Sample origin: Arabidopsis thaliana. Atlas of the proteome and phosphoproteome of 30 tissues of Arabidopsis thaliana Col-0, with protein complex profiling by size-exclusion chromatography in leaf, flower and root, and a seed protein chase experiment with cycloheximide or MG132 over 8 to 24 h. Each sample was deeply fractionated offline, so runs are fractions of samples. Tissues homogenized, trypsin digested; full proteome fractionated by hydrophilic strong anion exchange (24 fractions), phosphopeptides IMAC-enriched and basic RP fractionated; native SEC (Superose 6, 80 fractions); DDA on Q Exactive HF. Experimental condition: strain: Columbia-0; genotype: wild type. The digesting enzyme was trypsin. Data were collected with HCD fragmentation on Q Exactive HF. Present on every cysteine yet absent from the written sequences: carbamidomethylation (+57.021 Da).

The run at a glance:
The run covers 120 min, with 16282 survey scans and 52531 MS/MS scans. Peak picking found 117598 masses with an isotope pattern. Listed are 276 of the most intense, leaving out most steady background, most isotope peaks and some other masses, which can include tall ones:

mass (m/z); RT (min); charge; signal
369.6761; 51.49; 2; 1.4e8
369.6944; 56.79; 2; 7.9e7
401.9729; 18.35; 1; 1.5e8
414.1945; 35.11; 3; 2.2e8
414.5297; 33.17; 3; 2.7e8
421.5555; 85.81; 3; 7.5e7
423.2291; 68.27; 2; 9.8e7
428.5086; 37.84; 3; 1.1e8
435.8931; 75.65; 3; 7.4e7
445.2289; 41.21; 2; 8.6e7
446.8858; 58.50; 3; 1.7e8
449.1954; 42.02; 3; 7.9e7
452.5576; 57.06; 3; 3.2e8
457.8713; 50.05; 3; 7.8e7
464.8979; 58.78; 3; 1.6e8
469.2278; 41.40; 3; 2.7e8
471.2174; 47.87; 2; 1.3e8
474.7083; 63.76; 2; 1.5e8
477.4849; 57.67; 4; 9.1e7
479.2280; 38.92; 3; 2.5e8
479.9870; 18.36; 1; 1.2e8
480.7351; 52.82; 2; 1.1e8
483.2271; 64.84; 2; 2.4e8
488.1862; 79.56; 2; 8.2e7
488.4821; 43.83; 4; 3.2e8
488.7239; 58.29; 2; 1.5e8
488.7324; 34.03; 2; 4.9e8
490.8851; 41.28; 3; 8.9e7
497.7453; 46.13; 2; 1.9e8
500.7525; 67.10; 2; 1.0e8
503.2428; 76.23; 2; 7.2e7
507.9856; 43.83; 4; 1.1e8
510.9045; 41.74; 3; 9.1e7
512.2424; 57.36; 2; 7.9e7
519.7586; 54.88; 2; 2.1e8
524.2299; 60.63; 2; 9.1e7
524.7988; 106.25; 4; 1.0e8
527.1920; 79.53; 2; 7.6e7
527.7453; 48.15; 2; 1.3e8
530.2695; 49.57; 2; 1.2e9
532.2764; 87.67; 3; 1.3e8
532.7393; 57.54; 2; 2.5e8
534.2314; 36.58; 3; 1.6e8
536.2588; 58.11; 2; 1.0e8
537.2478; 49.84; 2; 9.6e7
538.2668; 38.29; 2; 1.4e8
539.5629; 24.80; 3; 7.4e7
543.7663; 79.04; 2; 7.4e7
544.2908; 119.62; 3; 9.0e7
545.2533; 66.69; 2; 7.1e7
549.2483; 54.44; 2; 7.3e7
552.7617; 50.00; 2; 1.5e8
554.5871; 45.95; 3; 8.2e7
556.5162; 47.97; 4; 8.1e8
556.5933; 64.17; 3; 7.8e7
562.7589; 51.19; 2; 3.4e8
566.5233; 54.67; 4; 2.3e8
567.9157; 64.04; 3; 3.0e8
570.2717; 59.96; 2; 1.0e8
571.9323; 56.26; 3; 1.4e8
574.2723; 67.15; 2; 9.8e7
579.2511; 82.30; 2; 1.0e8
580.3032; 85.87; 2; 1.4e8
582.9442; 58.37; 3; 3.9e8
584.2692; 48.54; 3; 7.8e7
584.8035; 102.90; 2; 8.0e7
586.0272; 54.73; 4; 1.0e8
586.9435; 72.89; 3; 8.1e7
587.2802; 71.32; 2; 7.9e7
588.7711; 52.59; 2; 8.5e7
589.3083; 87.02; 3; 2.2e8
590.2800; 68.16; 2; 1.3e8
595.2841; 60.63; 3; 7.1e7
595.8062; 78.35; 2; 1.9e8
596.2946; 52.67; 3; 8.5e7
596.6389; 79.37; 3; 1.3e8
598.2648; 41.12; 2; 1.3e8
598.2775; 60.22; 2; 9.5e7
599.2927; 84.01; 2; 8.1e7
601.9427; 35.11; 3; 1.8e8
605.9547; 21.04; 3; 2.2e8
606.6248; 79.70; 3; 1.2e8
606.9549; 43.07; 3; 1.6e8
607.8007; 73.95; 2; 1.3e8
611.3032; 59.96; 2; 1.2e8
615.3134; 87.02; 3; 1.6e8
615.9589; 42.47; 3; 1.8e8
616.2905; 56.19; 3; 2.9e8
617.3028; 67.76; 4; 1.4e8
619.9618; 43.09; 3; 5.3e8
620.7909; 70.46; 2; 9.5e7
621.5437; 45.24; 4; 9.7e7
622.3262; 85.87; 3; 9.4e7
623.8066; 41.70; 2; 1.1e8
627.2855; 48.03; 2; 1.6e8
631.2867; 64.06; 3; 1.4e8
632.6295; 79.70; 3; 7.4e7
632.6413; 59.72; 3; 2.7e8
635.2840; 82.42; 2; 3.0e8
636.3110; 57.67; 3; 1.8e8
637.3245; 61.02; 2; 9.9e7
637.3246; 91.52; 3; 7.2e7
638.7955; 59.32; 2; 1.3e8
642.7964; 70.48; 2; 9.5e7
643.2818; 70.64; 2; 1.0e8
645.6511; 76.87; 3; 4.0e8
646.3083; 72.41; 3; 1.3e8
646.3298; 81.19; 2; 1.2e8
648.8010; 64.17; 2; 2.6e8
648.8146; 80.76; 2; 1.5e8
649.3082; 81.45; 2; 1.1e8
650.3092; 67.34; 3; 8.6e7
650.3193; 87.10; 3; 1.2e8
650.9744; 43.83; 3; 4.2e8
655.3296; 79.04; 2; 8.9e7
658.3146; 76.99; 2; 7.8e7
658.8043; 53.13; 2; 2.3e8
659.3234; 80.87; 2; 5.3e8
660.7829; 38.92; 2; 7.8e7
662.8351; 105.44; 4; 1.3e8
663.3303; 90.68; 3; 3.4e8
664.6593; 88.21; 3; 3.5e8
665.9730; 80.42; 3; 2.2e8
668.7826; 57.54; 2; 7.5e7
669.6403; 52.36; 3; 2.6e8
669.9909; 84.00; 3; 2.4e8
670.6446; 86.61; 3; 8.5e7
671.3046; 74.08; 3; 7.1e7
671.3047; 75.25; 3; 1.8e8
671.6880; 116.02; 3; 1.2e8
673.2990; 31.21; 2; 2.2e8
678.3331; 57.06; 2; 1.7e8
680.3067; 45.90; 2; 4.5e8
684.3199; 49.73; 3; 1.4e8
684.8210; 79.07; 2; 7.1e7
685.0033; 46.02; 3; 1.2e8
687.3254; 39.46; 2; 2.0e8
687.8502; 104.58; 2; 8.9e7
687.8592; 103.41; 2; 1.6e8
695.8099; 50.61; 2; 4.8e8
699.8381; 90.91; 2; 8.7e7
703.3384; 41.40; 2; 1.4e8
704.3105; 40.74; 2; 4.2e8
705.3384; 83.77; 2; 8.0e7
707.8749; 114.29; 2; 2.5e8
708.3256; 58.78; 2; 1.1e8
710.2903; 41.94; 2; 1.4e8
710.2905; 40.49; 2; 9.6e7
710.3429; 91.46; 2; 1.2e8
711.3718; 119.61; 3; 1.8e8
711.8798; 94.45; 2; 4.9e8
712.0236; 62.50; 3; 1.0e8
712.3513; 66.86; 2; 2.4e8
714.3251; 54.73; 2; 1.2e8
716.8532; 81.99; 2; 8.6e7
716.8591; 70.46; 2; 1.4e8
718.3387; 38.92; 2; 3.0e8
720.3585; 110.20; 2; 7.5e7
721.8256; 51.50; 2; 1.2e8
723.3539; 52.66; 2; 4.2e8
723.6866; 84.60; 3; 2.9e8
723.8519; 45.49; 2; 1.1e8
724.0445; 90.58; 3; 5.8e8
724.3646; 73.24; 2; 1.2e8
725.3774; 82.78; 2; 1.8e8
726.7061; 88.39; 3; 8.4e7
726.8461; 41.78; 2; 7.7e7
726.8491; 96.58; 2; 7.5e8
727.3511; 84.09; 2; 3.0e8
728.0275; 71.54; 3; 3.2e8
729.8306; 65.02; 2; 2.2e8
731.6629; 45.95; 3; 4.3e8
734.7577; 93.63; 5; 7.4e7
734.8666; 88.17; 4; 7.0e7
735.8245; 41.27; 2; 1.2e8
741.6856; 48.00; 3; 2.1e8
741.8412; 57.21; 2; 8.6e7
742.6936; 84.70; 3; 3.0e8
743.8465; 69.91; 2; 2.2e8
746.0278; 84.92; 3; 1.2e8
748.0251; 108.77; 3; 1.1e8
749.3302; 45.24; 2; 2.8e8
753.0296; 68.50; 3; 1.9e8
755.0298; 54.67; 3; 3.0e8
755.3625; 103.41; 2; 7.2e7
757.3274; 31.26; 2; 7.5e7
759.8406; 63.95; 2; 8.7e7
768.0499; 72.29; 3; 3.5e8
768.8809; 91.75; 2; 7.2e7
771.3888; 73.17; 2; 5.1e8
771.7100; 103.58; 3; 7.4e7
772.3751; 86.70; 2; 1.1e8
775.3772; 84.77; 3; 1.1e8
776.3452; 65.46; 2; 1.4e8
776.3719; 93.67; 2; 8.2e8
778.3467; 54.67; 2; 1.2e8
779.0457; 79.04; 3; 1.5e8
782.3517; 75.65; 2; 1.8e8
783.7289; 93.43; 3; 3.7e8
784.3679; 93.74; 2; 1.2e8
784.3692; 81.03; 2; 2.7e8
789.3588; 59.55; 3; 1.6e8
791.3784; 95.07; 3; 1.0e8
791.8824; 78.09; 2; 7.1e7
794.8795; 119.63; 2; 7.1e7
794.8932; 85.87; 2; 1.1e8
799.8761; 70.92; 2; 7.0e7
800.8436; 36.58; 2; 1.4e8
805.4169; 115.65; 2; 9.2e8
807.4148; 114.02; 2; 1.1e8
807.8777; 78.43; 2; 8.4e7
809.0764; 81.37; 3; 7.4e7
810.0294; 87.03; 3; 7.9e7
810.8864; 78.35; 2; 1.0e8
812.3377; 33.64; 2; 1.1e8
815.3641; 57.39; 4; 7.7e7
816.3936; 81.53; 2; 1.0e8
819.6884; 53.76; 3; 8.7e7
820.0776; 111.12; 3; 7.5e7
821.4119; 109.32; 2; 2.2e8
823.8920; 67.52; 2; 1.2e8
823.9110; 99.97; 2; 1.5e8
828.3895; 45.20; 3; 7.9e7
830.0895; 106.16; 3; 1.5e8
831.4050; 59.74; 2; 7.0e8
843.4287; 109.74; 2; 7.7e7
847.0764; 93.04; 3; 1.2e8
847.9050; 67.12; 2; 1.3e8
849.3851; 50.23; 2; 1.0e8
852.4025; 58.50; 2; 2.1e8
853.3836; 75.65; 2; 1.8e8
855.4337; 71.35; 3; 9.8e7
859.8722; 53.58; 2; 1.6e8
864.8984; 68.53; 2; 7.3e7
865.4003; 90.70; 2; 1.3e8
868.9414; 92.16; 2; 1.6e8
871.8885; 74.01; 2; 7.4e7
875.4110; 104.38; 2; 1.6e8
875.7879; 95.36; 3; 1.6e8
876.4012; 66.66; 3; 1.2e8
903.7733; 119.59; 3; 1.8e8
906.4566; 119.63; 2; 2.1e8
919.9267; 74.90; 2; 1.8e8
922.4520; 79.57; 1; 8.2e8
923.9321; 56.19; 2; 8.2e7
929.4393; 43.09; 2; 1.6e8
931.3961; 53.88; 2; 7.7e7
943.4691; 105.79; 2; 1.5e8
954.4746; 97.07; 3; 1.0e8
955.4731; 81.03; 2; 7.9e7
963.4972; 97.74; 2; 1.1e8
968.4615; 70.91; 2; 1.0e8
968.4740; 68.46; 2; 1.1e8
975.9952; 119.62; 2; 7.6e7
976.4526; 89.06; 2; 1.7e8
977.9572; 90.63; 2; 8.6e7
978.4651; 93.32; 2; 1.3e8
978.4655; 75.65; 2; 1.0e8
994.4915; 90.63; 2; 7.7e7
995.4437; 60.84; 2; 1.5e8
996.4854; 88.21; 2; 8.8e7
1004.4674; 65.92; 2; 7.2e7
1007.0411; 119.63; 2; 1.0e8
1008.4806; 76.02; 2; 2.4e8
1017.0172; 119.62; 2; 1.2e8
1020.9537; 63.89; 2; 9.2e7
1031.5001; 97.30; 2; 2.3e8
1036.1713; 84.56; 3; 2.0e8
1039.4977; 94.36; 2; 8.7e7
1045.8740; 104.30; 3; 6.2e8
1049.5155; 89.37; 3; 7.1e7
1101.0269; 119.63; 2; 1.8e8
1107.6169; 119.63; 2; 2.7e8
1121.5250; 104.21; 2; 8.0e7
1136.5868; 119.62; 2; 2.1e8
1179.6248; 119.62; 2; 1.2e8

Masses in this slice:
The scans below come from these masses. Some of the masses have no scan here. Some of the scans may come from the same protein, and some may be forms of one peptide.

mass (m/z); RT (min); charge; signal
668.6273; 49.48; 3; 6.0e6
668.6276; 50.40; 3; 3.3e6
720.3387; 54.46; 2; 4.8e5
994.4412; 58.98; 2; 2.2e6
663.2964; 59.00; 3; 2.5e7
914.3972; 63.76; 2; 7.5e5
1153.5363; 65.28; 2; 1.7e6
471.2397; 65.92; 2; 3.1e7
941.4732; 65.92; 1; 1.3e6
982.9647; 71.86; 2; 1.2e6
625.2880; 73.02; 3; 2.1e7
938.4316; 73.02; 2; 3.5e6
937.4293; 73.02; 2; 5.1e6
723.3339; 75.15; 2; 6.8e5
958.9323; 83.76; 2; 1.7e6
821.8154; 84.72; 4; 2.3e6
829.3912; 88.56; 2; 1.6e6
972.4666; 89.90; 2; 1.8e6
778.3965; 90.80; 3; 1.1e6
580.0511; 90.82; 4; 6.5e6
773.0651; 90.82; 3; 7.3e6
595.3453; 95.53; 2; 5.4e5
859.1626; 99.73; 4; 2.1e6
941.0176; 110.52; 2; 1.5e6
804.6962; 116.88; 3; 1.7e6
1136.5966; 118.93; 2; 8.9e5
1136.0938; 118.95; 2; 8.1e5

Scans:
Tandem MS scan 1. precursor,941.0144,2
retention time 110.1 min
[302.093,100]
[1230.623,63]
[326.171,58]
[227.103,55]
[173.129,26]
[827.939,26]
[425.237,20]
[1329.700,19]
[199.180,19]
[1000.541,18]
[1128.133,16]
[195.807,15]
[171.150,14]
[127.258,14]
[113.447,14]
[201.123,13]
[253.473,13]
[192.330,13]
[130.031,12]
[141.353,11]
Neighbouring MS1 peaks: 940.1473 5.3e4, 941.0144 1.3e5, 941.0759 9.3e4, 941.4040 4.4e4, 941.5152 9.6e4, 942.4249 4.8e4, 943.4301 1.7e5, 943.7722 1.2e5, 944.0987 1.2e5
Proposed sequence: ILPEVVTEYESLVYVK
Match probability: 90%
From: hypothetical protein (AT9943_LOCUS3899, A0A7G2DXT2)
Peaks accounted for: 199.180 is a2, 326.171 is int(PEV), 425.237 is int(PEVV), 827.939 is y14^2, 1000.541 is y8, 1230.623 is y10, 1329.700 is y11

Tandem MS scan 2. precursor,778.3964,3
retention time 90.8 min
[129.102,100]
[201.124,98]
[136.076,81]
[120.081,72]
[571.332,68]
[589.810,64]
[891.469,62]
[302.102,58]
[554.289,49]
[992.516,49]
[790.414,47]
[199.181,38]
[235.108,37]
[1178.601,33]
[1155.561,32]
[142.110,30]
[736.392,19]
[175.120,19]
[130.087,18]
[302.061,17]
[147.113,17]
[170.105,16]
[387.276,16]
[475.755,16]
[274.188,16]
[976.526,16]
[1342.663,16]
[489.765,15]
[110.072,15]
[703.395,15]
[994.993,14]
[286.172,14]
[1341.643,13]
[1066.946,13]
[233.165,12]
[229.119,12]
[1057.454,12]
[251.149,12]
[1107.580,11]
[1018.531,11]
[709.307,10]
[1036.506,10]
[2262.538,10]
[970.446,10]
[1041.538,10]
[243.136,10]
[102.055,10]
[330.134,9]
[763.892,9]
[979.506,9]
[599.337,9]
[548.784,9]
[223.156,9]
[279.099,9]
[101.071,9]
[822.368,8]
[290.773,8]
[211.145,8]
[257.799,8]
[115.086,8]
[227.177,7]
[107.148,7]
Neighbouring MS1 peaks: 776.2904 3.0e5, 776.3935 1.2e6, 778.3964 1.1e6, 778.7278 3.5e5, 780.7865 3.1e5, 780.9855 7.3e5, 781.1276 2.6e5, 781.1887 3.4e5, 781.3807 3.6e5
Proposed sequence: DIKLEHLEEAYTTSNW[+15.9949]IVR
Match probability: 75%
From: Dolichyl-diphosphooligosaccharide--protein glycosyltransferase subunit STT3B (STT3B, Q9FX21), if the peptide is right
Peaks accounted for: 102.055 is imm E, 110.072 is imm H, 136.076 is imm Y, 170.105 is b3-H2O^2, 175.120 is y1, 201.124 is a2, 223.156 is int(HL-CO), 229.119 is b2, 235.108 is int(AY), 243.136 is int(LE), 251.149 is int(HL), 274.188 is y2, 387.276 is y3, 489.765 is b8^2, 554.289 is b9^2, 571.332 is y4-H2O, 589.810 is b10^2, 599.337 is b5, 703.395 is y5, 736.392 is b6, 790.414 is y6, 891.469 is y7, 992.516 is y8, 1107.580 is b9, 1155.561 is y9, 1178.601 is b10, 1341.643 is b11

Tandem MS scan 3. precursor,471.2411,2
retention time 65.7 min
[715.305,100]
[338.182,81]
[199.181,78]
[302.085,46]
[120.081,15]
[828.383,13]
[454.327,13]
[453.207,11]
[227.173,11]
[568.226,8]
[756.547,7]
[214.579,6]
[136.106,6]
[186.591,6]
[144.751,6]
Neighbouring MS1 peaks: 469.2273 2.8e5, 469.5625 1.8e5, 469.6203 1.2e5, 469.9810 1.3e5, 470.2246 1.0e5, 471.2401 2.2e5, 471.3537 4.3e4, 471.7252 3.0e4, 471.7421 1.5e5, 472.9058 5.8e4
Proposed sequence: IIFDDYR
Match probability: 99%
From: Dolichyl-diphosphooligosaccharide--protein glycosyltransferase subunit STT3B (STT3B, Q9FX21)
Peaks accounted for: 120.081 is imm F, 199.181 is a2, 227.173 is b2, 338.182 is y2, 453.207 is y3, 568.226 is y4, 715.305 is y5, 828.383 is y6

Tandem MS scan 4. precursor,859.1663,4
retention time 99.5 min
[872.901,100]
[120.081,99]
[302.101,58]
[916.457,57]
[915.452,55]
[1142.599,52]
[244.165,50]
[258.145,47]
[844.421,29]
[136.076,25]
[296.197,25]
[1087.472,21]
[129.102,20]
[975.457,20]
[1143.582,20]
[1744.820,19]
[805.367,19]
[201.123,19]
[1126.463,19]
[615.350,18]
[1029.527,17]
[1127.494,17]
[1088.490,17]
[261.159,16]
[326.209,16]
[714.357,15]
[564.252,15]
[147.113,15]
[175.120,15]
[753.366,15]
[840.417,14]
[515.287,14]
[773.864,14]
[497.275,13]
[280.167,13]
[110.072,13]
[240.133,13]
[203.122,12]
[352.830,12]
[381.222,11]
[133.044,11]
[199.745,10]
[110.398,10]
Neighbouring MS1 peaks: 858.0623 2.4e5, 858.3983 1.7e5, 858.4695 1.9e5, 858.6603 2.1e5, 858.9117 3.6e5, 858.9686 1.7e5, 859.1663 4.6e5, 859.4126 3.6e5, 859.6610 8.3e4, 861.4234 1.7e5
Proposed sequence: SGLSGLSSHPFIDEFIPTVNQDDGICYTHPK at M+2
Match probability: 90%
From: SUPPRESSOR OF GAMMA RESPONSE 1 (SOG1, Q6NQK2)
Peaks accounted for: 110.072 is imm H, 120.081 is imm F, 129.102 is y1-H2O, 133.044 is imm C(cam), 136.076 is imm Y, 147.113 is y1, 201.123 is int(LS), 240.133 is b3-H2O, 244.165 is y2, 258.145 is b3, 261.159 is int(FI), 381.222 is y3, 497.275 is b6-H2O, 515.287 is b6, 714.357 is b14^2, 773.864 is y13^2, 805.367 is y6, 844.421 is b16^2, 872.901 is y15^2, 975.457 is y8, 1744.820 is y15

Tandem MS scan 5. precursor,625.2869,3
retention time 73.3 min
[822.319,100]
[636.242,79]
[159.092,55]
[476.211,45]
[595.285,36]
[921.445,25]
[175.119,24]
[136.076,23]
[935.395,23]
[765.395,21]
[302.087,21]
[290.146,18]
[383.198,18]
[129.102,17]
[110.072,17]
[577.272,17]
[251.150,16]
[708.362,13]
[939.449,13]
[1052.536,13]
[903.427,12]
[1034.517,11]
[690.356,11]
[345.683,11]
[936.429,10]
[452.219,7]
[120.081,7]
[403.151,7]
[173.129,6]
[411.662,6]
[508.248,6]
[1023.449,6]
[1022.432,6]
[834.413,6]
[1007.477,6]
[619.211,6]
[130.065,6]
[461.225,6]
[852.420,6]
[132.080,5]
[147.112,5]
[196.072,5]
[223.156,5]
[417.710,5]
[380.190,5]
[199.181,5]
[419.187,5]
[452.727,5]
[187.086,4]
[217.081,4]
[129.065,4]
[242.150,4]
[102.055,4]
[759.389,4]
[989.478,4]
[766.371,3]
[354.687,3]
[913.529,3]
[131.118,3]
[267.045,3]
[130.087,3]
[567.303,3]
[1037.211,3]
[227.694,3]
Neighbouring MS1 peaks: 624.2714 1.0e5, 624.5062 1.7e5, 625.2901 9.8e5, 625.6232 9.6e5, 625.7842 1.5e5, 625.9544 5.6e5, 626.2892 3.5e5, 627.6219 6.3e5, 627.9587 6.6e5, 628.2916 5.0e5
Proposed sequence: HLEAGSLGSSLWCGEDR
Match probability: 99%
From: Leucine aminopeptidase (LKHA4, Q9FY49)
Peaks accounted for: 102.055 is imm E, 110.072 is imm H, 129.065 is int(AG), 159.092 is imm W, 175.119 is y1, 223.156 is a2, 251.150 is b2, 290.146 is y2, 345.683 is b7-H2O^2, 354.687 is b7^2, 380.190 is b3, 383.198 is b8^2, 403.151 is y6-NH3^2, 411.662 is y6^2, 417.710 is b9-H2O^2, 419.187 is y3, 461.225 is b10-H2O^2, 476.211 is y4, 508.248 is b5, 577.272 is b6-H2O, 595.285 is b6, 619.211 is y5-NH3, 636.242 is y5, 690.356 is b7-H2O, 708.362 is b7, 765.395 is b8, 822.319 is y6, 834.413 is b9-H2O, 852.420 is b9, 921.445 is b10-H2O, 935.395 is y7, 939.449 is b10, 1022.432 is y8, 1034.517 is b11-H2O, 1052.536 is b11

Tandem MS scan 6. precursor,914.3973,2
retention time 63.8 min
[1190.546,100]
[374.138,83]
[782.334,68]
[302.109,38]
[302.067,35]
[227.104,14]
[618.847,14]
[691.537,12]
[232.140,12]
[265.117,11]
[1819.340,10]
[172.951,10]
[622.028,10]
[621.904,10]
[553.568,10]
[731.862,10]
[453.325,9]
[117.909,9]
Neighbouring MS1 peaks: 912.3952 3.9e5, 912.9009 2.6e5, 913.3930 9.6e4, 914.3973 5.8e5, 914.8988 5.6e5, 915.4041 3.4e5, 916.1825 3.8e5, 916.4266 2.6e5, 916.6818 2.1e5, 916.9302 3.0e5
Proposed sequence: YTPEM[+15.9949]PSWDSSEGIGR
Match probability: 60%
From: Cyclase-like protein 2 (CYCLASE2, Q94JT5), if the peptide is right
Peaks accounted for: 227.104 is int(PE), 232.140 is y2, 265.117 is b2, 374.138 is int(PEM[+15.9949]), 782.334 is y14^2, 1190.546 is y11

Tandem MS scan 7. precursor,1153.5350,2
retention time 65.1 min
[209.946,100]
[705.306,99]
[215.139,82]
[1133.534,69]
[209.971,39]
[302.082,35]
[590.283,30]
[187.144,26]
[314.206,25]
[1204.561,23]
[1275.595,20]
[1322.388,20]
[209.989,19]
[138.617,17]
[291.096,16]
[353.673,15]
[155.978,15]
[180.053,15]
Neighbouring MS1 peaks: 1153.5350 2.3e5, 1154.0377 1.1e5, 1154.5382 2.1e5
Proposed sequence: TIVAGNGTDDSAATDLVDGEEQK
Match probability: 90%
From: Protein MLN51 homolog (MLN51, Q93ZJ9)
Peaks accounted for: 187.144 is a2, 215.139 is b2, 314.206 is b3, 590.283 is y5, 705.306 is y6, 1133.534 is y10, 1204.561 is y11, 1275.595 is y12

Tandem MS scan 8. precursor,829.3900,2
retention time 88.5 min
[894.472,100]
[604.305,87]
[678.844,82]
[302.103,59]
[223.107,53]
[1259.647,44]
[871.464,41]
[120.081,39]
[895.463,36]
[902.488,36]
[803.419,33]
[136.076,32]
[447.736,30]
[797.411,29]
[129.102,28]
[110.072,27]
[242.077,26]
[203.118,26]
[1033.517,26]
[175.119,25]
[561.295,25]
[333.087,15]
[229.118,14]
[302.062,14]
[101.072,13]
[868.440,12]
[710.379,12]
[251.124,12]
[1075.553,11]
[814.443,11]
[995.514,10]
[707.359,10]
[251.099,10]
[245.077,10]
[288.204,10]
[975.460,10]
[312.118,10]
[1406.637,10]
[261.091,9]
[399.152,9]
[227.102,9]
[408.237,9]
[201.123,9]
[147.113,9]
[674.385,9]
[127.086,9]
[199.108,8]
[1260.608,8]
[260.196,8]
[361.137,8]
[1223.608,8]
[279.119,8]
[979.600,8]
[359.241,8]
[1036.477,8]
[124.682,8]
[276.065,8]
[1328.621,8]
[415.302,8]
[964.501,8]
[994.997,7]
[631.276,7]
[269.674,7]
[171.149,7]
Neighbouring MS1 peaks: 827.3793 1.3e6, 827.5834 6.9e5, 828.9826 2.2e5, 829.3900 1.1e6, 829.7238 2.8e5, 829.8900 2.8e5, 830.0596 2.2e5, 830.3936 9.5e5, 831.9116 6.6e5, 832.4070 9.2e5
Proposed sequence: DEGPPEMVEISDAIR
Match probability: 99%
From: Pyrophosphate-energized membrane proton pump 2 (AVPL1, Q56ZN6)
Peaks accounted for: 175.119 is y1, 245.077 is b2, 288.204 is y2, 302.103 is b3, 359.241 is y3, 399.152 is b4, 561.295 is y5, 674.385 is y6, 678.844 is y12^2, 707.359 is y13^2, 803.419 is y7, 902.488 is y8, 1033.517 is y9, 1259.647 is y11

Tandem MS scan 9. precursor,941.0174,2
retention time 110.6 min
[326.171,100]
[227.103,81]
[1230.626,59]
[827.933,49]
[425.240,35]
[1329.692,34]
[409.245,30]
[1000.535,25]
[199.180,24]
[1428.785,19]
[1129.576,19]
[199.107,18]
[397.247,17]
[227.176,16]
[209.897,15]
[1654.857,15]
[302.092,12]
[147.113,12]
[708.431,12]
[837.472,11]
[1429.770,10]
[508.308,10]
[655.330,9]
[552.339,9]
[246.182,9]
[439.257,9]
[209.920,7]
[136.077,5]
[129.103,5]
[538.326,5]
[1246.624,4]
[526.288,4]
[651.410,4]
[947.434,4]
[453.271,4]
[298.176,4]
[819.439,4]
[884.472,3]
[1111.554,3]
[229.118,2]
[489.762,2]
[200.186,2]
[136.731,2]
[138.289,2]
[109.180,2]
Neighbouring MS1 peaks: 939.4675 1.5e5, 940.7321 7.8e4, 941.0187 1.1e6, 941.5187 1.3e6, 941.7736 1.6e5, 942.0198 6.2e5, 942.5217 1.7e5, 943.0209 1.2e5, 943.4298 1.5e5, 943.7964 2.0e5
The same precursor as scan 1. Recurring here: that scan's y8, y10, y11 and y14^2.
Proposed sequence: ILPEVVTEYESLVYVK
Match probability: 99%
From: hypothetical protein (AT9943_LOCUS3899, A0A7G2DXT2)
Peaks accounted for: 129.103 is y1-H2O, 136.077 is imm Y, 147.113 is y1, 199.107 is int(PE-CO), 199.180 is a2, 227.103 is int(PE), 227.176 is b2, 229.118 is int(EV), 246.182 is y2, 326.171 is int(PEV), 409.245 is y3, 425.240 is int(PEVV), 439.257 is int(LPEV), 453.271 is b4, 508.308 is y4, 526.288 is int(PEVVT), 552.339 is b5, 651.410 is b6, 655.330 is int(PEVVTE), 708.431 is y6, 827.933 is y14^2, 837.472 is y7, 884.472 is y15^2, 1000.535 is y8, 1129.576 is y9, 1230.626 is y10, 1329.692 is y11, 1654.857 is y14

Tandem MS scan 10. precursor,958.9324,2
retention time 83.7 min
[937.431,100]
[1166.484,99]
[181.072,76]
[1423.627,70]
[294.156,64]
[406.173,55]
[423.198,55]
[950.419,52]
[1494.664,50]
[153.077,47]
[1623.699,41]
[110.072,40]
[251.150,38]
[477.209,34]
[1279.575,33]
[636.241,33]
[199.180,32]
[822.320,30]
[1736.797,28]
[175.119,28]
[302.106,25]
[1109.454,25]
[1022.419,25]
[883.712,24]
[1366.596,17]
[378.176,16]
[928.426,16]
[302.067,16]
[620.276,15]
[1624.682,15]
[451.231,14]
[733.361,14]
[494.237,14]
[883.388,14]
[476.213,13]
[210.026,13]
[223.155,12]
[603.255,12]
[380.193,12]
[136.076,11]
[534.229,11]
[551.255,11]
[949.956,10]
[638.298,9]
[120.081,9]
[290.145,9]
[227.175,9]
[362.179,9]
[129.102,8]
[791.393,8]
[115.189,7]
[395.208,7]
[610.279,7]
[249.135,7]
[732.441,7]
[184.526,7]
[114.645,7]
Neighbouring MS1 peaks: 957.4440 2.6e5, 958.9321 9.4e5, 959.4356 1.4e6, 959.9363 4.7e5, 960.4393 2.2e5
Relative to scan 5, the neutral mass is about 43.01 Da heavier. Shared peaks include that scan's y1, y2, y4, y5, y6 and y8. Shifted by that mass: scan 5's b2 to 294.156, b3 to 423.198, b5 to 551.255, b6 to 638.298.
Proposed sequence: [+43.0058]-HLEAGSLGSSLWCGEDR
Match probability: 90%
From: Leucine aminopeptidase (LKHA4, Q9FY49)
Peaks accounted for: 110.072 is imm H, 153.077 is a1, 175.119 is y1, 181.072 is b1, 290.145 is y2, 294.156 is b2, 395.208 is a3, 423.198 is b3, 476.213 is y4, 494.237 is b4, 551.255 is b5, 620.276 is b6-H2O, 636.241 is y5, 638.298 is b6, 733.361 is b7-H2O, 822.320 is y6, 950.419 is prec-NH3^2, 1022.419 is y8, 1109.454 is y9, 1166.484 is y10, 1279.575 is y11, 1366.596 is y12, 1423.627 is y13, 1494.664 is y14, 1623.699 is y15, 1736.797 is y16

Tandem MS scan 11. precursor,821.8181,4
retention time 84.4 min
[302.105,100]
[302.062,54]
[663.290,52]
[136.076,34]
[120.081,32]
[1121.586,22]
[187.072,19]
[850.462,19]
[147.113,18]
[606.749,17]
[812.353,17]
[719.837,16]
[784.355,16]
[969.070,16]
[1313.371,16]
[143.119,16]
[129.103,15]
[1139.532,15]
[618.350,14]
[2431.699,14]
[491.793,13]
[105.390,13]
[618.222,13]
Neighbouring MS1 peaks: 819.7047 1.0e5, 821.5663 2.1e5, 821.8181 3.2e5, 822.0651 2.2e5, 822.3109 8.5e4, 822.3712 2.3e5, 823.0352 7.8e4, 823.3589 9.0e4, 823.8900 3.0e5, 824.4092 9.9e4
Proposed sequence: no confident match

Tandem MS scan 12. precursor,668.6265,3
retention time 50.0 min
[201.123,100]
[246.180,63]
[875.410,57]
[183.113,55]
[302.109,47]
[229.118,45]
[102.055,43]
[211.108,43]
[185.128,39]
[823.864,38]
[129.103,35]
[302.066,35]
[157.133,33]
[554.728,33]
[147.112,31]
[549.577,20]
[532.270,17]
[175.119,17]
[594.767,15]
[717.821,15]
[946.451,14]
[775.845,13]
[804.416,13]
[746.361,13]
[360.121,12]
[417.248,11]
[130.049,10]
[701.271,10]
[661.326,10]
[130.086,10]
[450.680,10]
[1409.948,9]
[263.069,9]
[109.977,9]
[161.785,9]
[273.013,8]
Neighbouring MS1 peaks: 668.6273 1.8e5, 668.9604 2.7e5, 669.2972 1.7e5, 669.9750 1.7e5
Proposed sequence: EVEPDM[+15.9949]VCSHGADLSDVK
Match probability: 90%
From: PWWP domain-containing protein 2 (PDP2, Q9SF36)
Peaks accounted for: 102.055 is a1, 129.103 is y1-H2O, 130.086 is y1-NH3, 147.112 is y1, 201.123 is a2, 211.108 is b2-H2O, 229.118 is b2, 246.180 is y2, 263.069 is int(DM[+15.9949]), 360.121 is int(PDM[+15.9949]), 549.577 is y15^3, 594.767 is y11^2, 717.821 is y13^2, 804.416 is y8, 823.864 is y15^2

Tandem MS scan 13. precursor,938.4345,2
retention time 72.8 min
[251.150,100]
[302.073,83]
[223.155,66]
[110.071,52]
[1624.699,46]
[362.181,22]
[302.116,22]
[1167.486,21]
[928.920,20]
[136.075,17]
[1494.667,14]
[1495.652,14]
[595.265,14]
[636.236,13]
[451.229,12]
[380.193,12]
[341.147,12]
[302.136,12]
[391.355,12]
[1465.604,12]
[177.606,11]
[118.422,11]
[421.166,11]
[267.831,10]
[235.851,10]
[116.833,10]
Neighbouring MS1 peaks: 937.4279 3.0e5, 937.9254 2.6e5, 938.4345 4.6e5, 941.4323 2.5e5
Proposed sequence: HLEAGSLGSSLWCGEDR at M+2
Match probability: 85%
From: Leucine aminopeptidase (LKHA4, Q9FY49)
Peaks accounted for: 110.071 is imm H, 223.155 is a2, 251.150 is b2, 362.181 is b3-H2O, 380.193 is b3, 451.229 is b4, 636.236 is y5, 928.920 is prec-NH3^2, 1494.667 is y14

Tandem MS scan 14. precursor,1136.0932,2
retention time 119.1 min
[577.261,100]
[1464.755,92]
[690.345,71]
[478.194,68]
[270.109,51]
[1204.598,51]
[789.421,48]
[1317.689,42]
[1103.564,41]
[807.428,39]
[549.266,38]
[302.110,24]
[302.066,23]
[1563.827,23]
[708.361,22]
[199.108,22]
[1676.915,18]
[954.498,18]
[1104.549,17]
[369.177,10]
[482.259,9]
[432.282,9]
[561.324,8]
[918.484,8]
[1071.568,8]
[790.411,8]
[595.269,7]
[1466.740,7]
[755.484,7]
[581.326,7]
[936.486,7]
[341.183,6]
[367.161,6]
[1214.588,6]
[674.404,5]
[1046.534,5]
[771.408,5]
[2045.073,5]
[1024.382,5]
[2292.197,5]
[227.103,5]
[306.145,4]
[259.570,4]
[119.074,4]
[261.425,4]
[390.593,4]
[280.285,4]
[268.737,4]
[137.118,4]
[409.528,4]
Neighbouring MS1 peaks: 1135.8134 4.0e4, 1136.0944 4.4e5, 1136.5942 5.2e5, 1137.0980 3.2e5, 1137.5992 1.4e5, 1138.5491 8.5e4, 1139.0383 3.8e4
Proposed sequence: EPPGDVLVFLTGQEDIETAIK
Match probability: 99%
From: Probable pre-mRNA-splicing factor ATP-dependent RNA helicase DEAH9 (At4g18465, F4JRJ6)
Peaks accounted for: 199.108 is a2, 227.103 is b2, 270.109 is int(PGD), 306.145 is b3-H2O, 367.161 is int(PPGD), 369.177 is int(PGDV), 432.282 is y4, 478.194 is b5-H2O, 482.259 is int(PGDVL), 561.324 is y5, 577.261 is b6-H2O, 581.326 is int(PGDVLV), 595.269 is b6, 674.404 is y6, 690.345 is b7-H2O, 708.361 is b7, 789.421 is y7, 807.428 is b8, 918.484 is y8, 936.486 is b9-H2O, 954.498 is b9, 1046.534 is y9, 1071.568 is y20^2, 1103.564 is y10, 1204.598 is y11, 1317.689 is y12, 1464.755 is y13, 1563.827 is y14, 1676.915 is y15, 2045.073 is y19

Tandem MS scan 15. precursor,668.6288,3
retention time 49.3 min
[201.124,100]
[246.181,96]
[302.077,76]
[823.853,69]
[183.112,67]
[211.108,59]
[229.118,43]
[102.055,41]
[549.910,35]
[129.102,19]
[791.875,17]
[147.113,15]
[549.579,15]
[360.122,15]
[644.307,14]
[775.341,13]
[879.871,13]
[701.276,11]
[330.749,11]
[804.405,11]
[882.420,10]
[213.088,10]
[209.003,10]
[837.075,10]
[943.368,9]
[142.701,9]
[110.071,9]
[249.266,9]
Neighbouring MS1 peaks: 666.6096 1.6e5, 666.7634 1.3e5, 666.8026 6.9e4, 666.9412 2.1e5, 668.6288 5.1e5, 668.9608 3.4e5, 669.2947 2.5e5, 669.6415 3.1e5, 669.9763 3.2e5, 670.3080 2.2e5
The same precursor as scan 12. Recurring here: scan 12's b2, y1, y2, y8, y15^2 and y15^3.
Proposed sequence: EVEPDM[+15.9949]VCSHGADLSDVK
Match probability: 90%
From: PWWP domain-containing protein 2 (PDP2, Q9SF36)
Peaks accounted for: 102.055 is a1, 110.071 is imm H, 129.102 is y1-H2O, 147.113 is y1, 201.124 is a2, 211.108 is b2-H2O, 213.088 is int(PD), 229.118 is b2, 246.181 is y2, 360.122 is int(PDM[+15.9949]), 549.579 is y15^3, 644.307 is y12^2, 775.341 is y14^2, 804.405 is y8, 823.853 is y15^2, 879.871 is y16-NH3^2

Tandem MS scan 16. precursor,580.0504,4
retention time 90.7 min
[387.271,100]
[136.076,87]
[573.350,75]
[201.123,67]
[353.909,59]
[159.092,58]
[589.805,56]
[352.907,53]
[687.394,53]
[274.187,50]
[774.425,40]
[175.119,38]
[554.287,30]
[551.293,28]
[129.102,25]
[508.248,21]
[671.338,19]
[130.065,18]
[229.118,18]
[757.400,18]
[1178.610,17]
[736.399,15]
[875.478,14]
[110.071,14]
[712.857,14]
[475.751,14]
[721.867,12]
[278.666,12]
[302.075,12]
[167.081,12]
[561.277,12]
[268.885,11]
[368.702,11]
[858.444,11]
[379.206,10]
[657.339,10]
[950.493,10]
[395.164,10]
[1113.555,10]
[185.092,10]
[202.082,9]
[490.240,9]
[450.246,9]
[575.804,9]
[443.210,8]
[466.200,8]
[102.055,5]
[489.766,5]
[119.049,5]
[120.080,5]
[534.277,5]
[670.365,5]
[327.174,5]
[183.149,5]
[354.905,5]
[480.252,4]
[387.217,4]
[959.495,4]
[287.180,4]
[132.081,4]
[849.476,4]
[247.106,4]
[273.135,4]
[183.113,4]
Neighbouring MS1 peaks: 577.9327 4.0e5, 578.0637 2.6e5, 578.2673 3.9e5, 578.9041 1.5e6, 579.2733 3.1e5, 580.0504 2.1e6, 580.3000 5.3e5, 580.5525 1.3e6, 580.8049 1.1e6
Proposed sequence: DIKLEHLEEAYTTSNWIVR
Match probability: 99%
From: Dolichyl-diphosphooligosaccharide--protein glycosyltransferase subunit STT3B (STT3B, Q9FX21)
Peaks accounted for: 102.055 is imm E, 110.071 is imm H, 136.076 is imm Y, 159.092 is imm W, 175.119 is y1, 201.123 is a2, 202.082 is int(SN), 229.118 is b2, 274.187 is y2, 278.666 is y4-NH3^2, 287.180 is y4^2, 368.702 is b6^2, 379.206 is y6-NH3^2, 387.271 is y3, 480.252 is y8-NH3^2, 489.766 is b8^2, 551.293 is y18^4, 554.287 is b9^2, 573.350 is y4, 589.805 is b10^2, 670.365 is y5-NH3, 671.338 is b11^2, 687.394 is y5, 712.857 is b12-H2O^2, 721.867 is b12^2, 736.399 is b6, 757.400 is y6-NH3, 774.425 is y6, 849.476 is b7, 858.444 is y7-NH3, 875.478 is y7, 959.495 is y8-NH3, 1178.610 is b10

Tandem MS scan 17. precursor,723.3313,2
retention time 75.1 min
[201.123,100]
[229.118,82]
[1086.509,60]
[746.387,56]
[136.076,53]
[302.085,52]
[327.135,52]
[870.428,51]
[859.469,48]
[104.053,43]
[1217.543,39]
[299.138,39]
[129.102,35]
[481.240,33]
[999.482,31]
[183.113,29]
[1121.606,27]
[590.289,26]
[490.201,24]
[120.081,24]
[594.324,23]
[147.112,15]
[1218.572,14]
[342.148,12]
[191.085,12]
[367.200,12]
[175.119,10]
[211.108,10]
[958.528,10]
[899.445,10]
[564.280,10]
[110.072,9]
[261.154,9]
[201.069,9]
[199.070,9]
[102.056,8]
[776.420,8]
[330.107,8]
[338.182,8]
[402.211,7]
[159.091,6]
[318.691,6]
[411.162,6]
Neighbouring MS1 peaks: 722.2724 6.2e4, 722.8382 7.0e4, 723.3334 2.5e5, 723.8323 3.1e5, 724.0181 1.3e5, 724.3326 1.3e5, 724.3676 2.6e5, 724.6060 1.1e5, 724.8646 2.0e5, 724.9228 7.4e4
Proposed sequence: EVMSEFEINGYK
Match probability: 99%
From: Cytochrome P450 71B9 (CYP71B9, O64718)
Peaks accounted for: 102.056 is a1, 104.053 is imm M, 120.081 is imm F, 129.102 is y1-H2O, 136.076 is imm Y, 147.112 is y1, 201.123 is a2, 211.108 is b2-H2O, 229.118 is b2, 342.148 is b3-H2O, 367.200 is y3, 481.240 is y4, 594.324 is y5, 870.428 is y7, 999.482 is y8, 1086.509 is y9, 1217.543 is y10

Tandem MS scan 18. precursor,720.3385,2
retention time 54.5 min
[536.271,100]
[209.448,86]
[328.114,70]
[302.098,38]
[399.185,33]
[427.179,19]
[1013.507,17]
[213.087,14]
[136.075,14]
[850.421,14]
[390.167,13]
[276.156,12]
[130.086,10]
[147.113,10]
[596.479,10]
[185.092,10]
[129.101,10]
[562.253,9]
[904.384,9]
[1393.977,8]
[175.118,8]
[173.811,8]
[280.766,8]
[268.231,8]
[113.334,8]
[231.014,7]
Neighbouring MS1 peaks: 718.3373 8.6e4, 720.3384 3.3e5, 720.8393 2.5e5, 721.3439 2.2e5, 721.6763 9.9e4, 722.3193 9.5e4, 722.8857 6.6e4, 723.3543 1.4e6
Proposed sequence: PDDVYSQVPYEK
Match probability: 99%
From: Leucine aminopeptidase (LKHA4, Q9FY49)
Peaks accounted for: 129.101 is y1-H2O, 130.086 is y1-NH3, 136.075 is imm Y, 147.113 is y1, 185.092 is a2, 213.087 is b2, 276.156 is y2, 328.114 is b3, 390.167 is int(PYE), 399.185 is a4, 427.179 is b4, 536.271 is y4, 850.421 is y7, 1013.507 is y8

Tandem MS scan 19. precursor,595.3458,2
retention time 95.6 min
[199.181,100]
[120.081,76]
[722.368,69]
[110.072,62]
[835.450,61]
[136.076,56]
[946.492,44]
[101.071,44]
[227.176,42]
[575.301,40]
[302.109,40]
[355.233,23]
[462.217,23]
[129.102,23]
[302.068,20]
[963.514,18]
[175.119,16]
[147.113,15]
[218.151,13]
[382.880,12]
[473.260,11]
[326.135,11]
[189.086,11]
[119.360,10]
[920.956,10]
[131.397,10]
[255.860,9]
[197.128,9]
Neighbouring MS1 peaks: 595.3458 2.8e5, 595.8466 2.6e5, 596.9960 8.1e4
Proposed sequence: LLQLFLDEAK
Match probability: 99%
From: UPF0481 protein At3g47200 (At3g47200, Q9SD53)
Peaks accounted for: 101.071 is imm Q, 120.081 is imm F, 129.102 is y1-H2O, 147.113 is y1, 199.181 is a2, 218.151 is y2, 227.176 is b2, 355.233 is b3, 462.217 is y4, 473.260 is y8-H2O^2, 575.301 is y5, 722.368 is y6, 835.450 is y7, 946.492 is y8-NH3, 963.514 is y8

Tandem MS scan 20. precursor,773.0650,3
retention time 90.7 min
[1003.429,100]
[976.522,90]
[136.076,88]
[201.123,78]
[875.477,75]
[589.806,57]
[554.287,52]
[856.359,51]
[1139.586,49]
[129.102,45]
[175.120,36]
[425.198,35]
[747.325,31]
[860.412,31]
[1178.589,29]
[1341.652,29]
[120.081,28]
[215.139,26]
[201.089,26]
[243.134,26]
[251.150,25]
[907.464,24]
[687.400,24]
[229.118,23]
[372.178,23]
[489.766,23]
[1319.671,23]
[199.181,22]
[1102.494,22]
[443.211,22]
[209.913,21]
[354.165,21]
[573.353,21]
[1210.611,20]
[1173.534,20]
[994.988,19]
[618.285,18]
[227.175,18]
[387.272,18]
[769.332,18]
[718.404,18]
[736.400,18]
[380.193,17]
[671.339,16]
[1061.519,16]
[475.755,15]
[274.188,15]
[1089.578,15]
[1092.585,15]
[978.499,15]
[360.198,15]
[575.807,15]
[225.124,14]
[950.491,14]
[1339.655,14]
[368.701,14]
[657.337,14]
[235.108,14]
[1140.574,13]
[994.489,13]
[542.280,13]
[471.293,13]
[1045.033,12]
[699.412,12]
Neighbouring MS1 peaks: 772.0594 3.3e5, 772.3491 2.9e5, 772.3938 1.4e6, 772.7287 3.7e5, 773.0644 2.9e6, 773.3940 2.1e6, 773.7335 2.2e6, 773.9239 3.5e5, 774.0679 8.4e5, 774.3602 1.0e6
The same neutral mass as scan 16, at another charge and at about the same time. Shared peaks include that scan's b10^2, b11^2, y1, y2, y3, y4, y5 and y7.
Proposed sequence: DIKLEHLEEAYTTSNWIVR
Match probability: 99%
From: Dolichyl-diphosphooligosaccharide--protein glycosyltransferase subunit STT3B (STT3B, Q9FX21)
Peaks accounted for: 136.076 is imm Y, 175.120 is y1, 201.089 is int(EA), 201.123 is a2, 215.139 is int(LE-CO), 225.124 is int(LE-H2O), 229.118 is b2, 235.108 is int(AY), 243.134 is int(LE), 274.188 is y2, 354.165 is int(LEE-H2O), 368.701 is b6^2, 372.178 is int(LEE), 380.193 is int(LEH), 387.272 is y3, 443.211 is int(LEEA), 489.766 is b8^2, 554.287 is b9^2, 573.353 is y4, 589.806 is b10^2, 671.339 is b11^2, 687.400 is y5, 736.400 is b6, 875.477 is y7, 976.522 is y8, 1045.033 is y17^2, 1089.578 is b9-H2O, 1092.585 is y18-H2O^2, 1139.586 is y9, 1178.589 is b10, 1210.611 is y10, 1339.655 is y11, 1341.652 is b11
Further peaks fit a co-eluting peptide: LHNVVDTQIAYSLIEEQEGR/3 at m/z 772.06, with 251.150 is b2, 618.285 is y5, 747.325 is y6, 860.412 is y7, 907.464 is b8

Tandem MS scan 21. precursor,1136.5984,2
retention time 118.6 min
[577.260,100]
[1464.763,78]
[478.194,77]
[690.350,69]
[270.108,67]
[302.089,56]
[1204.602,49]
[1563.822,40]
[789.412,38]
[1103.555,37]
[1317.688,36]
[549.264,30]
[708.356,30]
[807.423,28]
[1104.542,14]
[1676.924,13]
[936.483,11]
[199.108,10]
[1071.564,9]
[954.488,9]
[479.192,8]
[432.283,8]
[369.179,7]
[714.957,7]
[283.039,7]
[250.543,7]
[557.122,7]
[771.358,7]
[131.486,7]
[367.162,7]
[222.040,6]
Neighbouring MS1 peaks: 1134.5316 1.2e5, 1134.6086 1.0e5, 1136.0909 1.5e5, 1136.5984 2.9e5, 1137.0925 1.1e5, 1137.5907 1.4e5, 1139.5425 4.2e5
Proposed sequence: EPPGDVLVFLTGQEDIETAIK at M+1
Match probability: 90%
From: Probable pre-mRNA-splicing factor ATP-dependent RNA helicase DEAH9 (At4g18465, F4JRJ6)
Peaks accounted for: 199.108 is a2, 270.108 is int(PGD), 367.162 is int(PPGD), 369.179 is int(PGDV), 432.283 is y4, 478.194 is b5-H2O, 577.260 is b6-H2O, 690.350 is b7-H2O, 708.356 is b7, 789.412 is b8-H2O, 807.423 is b8, 936.483 is b9-H2O, 954.488 is b9, 1071.564 is y20^2, 1103.555 is y10, 1204.602 is y11, 1317.688 is y12, 1464.763 is y13, 1563.822 is y14

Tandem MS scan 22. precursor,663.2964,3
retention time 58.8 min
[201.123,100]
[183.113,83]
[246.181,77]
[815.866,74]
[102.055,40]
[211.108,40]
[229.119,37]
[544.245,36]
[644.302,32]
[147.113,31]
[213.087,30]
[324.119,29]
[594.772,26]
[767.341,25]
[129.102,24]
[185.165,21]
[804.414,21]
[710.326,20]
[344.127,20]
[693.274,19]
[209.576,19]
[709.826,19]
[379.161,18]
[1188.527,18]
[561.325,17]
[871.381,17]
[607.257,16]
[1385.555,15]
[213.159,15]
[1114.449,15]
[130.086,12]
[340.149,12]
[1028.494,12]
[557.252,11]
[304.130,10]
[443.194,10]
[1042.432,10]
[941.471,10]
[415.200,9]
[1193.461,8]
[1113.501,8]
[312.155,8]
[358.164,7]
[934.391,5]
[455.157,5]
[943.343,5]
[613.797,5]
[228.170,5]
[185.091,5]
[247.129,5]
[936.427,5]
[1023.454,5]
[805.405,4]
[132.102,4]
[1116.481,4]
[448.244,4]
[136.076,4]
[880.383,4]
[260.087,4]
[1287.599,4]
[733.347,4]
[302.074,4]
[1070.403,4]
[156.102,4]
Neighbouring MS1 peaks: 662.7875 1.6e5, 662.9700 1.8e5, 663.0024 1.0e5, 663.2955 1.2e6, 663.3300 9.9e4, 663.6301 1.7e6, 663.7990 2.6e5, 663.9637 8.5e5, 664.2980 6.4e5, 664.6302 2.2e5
Compared with scan 12, this peptide measures about 15.99 Da lighter. Shared peaks include that scan's b2, y1, y2, y8 and y11^2. Moved by the same mass, divided by the ion's charge: scan 12's y13^2 to 709.826, y15^2 to 815.866, y15^3 to 544.245.
Proposed sequence: EVEPDMVCSHGADLSDVK
Match probability: 99%
From: PWWP domain-containing protein 2 (PDP2, Q9SF36)
Peaks accounted for: 102.055 is a1, 129.102 is y1-H2O, 130.086 is y1-NH3, 147.113 is y1, 185.091 is int(PD-CO), 201.123 is a2, 211.108 is b2-H2O, 213.087 is int(PD), 228.170 is y2-H2O, 229.119 is b2, 246.181 is y2, 340.149 is b3-H2O, 344.127 is int(PDM), 358.164 is b3, 443.194 is int(PDMV), 448.244 is y4, 544.245 is y15^3, 561.325 is y5, 594.772 is y11^2, 644.302 is y12^2, 709.826 is y13^2, 710.326 is y13^2+i, 767.341 is y14^2, 804.414 is y8, 815.866 is y15^2, 871.381 is y16-H2O^2, 880.383 is y16^2, 941.471 is y9, 1028.494 is y10, 1188.527 is y11, 1287.599 is y12

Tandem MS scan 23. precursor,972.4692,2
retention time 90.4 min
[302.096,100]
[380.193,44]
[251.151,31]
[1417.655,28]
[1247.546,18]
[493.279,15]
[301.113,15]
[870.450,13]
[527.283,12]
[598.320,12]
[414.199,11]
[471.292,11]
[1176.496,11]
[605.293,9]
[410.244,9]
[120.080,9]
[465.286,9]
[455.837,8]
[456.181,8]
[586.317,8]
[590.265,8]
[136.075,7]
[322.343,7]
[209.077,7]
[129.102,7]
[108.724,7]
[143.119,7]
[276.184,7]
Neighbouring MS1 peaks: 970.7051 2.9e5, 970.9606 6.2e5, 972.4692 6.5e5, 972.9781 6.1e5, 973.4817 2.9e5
Proposed sequence: DGQLLAVASSYTFEEGEK
Match probability: 90%
From: Mitotic checkpoint protein BUB3.1 (BUB3.1, Q9LJN8)
Peaks accounted for: 120.080 is imm F, 129.102 is y1-H2O, 136.075 is imm Y, 301.113 is b3, 414.199 is b4, 527.283 is b5, 598.320 is b6, 1247.546 is y11, 1417.655 is y13

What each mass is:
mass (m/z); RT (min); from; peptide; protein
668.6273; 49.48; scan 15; EVEPDM[+15.9949]VCSHGADLSDVK; PDP2
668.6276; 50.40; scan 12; EVEPDM[+15.9949]VCSHGADLSDVK; PDP2
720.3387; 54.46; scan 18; PDDVYSQVPYEK; LKHA4
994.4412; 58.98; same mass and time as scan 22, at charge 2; EVEPDMVCSHGADLSDVK; PDP2
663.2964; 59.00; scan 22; EVEPDMVCSHGADLSDVK; PDP2
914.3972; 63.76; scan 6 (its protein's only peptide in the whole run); YTPEM[+15.9949]PSWDSSEGIGR (uncertain); CYCLASE2, if the peptide is right (rests on one peptide)
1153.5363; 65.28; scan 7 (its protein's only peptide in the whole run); TIVAGNGTDDSAATDLVDGEEQK; MLN51 (rests on one peptide)
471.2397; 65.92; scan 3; IIFDDYR; STT3B
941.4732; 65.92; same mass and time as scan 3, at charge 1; IIFDDYR; STT3B
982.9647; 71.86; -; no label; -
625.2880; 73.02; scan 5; HLEAGSLGSSLWCGEDR; LKHA4
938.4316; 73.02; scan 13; HLEAGSLGSSLWCGEDR at M+2; LKHA4
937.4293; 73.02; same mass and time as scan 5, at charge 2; HLEAGSLGSSLWCGEDR; LKHA4
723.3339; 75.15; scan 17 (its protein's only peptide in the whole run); EVMSEFEINGYK; CYP71B9 (rests on one peptide)
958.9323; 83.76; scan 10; [+43.0058]-HLEAGSLGSSLWCGEDR; LKHA4
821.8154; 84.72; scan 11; no label; -
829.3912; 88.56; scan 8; DEGPPEMVEISDAIR; AVPL1
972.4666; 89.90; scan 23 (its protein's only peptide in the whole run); DGQLLAVASSYTFEEGEK; BUB3.1 (rests on one peptide)
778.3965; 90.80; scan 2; DIKLEHLEEAYTTSNW[+15.9949]IVR (uncertain); STT3B, if the peptide is right
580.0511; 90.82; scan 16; DIKLEHLEEAYTTSNWIVR; STT3B
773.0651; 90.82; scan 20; DIKLEHLEEAYTTSNWIVR; STT3B
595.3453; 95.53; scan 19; LLQLFLDEAK; At3g47200
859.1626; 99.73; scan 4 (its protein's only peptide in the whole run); SGLSGLSSHPFIDEFIPTVNQDDGICYTHPK at M+2; SOG1 (rests on one peptide)
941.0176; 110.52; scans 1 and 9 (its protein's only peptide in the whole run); ILPEVVTEYESLVYVK; hypothetical protein (A0A7G2DXT2) (rests on one peptide)
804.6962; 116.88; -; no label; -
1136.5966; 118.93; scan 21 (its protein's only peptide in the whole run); EPPGDVLVFLTGQEDIETAIK at M+1; At4g18465 (rests on one peptide)
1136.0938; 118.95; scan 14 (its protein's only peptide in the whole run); EPPGDVLVFLTGQEDIETAIK; At4g18465 (rests on one peptide)

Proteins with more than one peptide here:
- Scans 3, 16 and 20: 2 peptides of Dolichyl-diphosphooligosaccharide--protein glycosyltransferase subunit STT3B (STT3B, Q9FX21). These scans cover residues 537-543 and 706-724 of its 735 residues. Scan 2 may belong here too.
- Scans 5, 10, 13 and 18: 2 peptides of Leucine aminopeptidase (LKHA4, Q9FY49). These scans cover residues 181-197 and 388-399 of its 616 residues.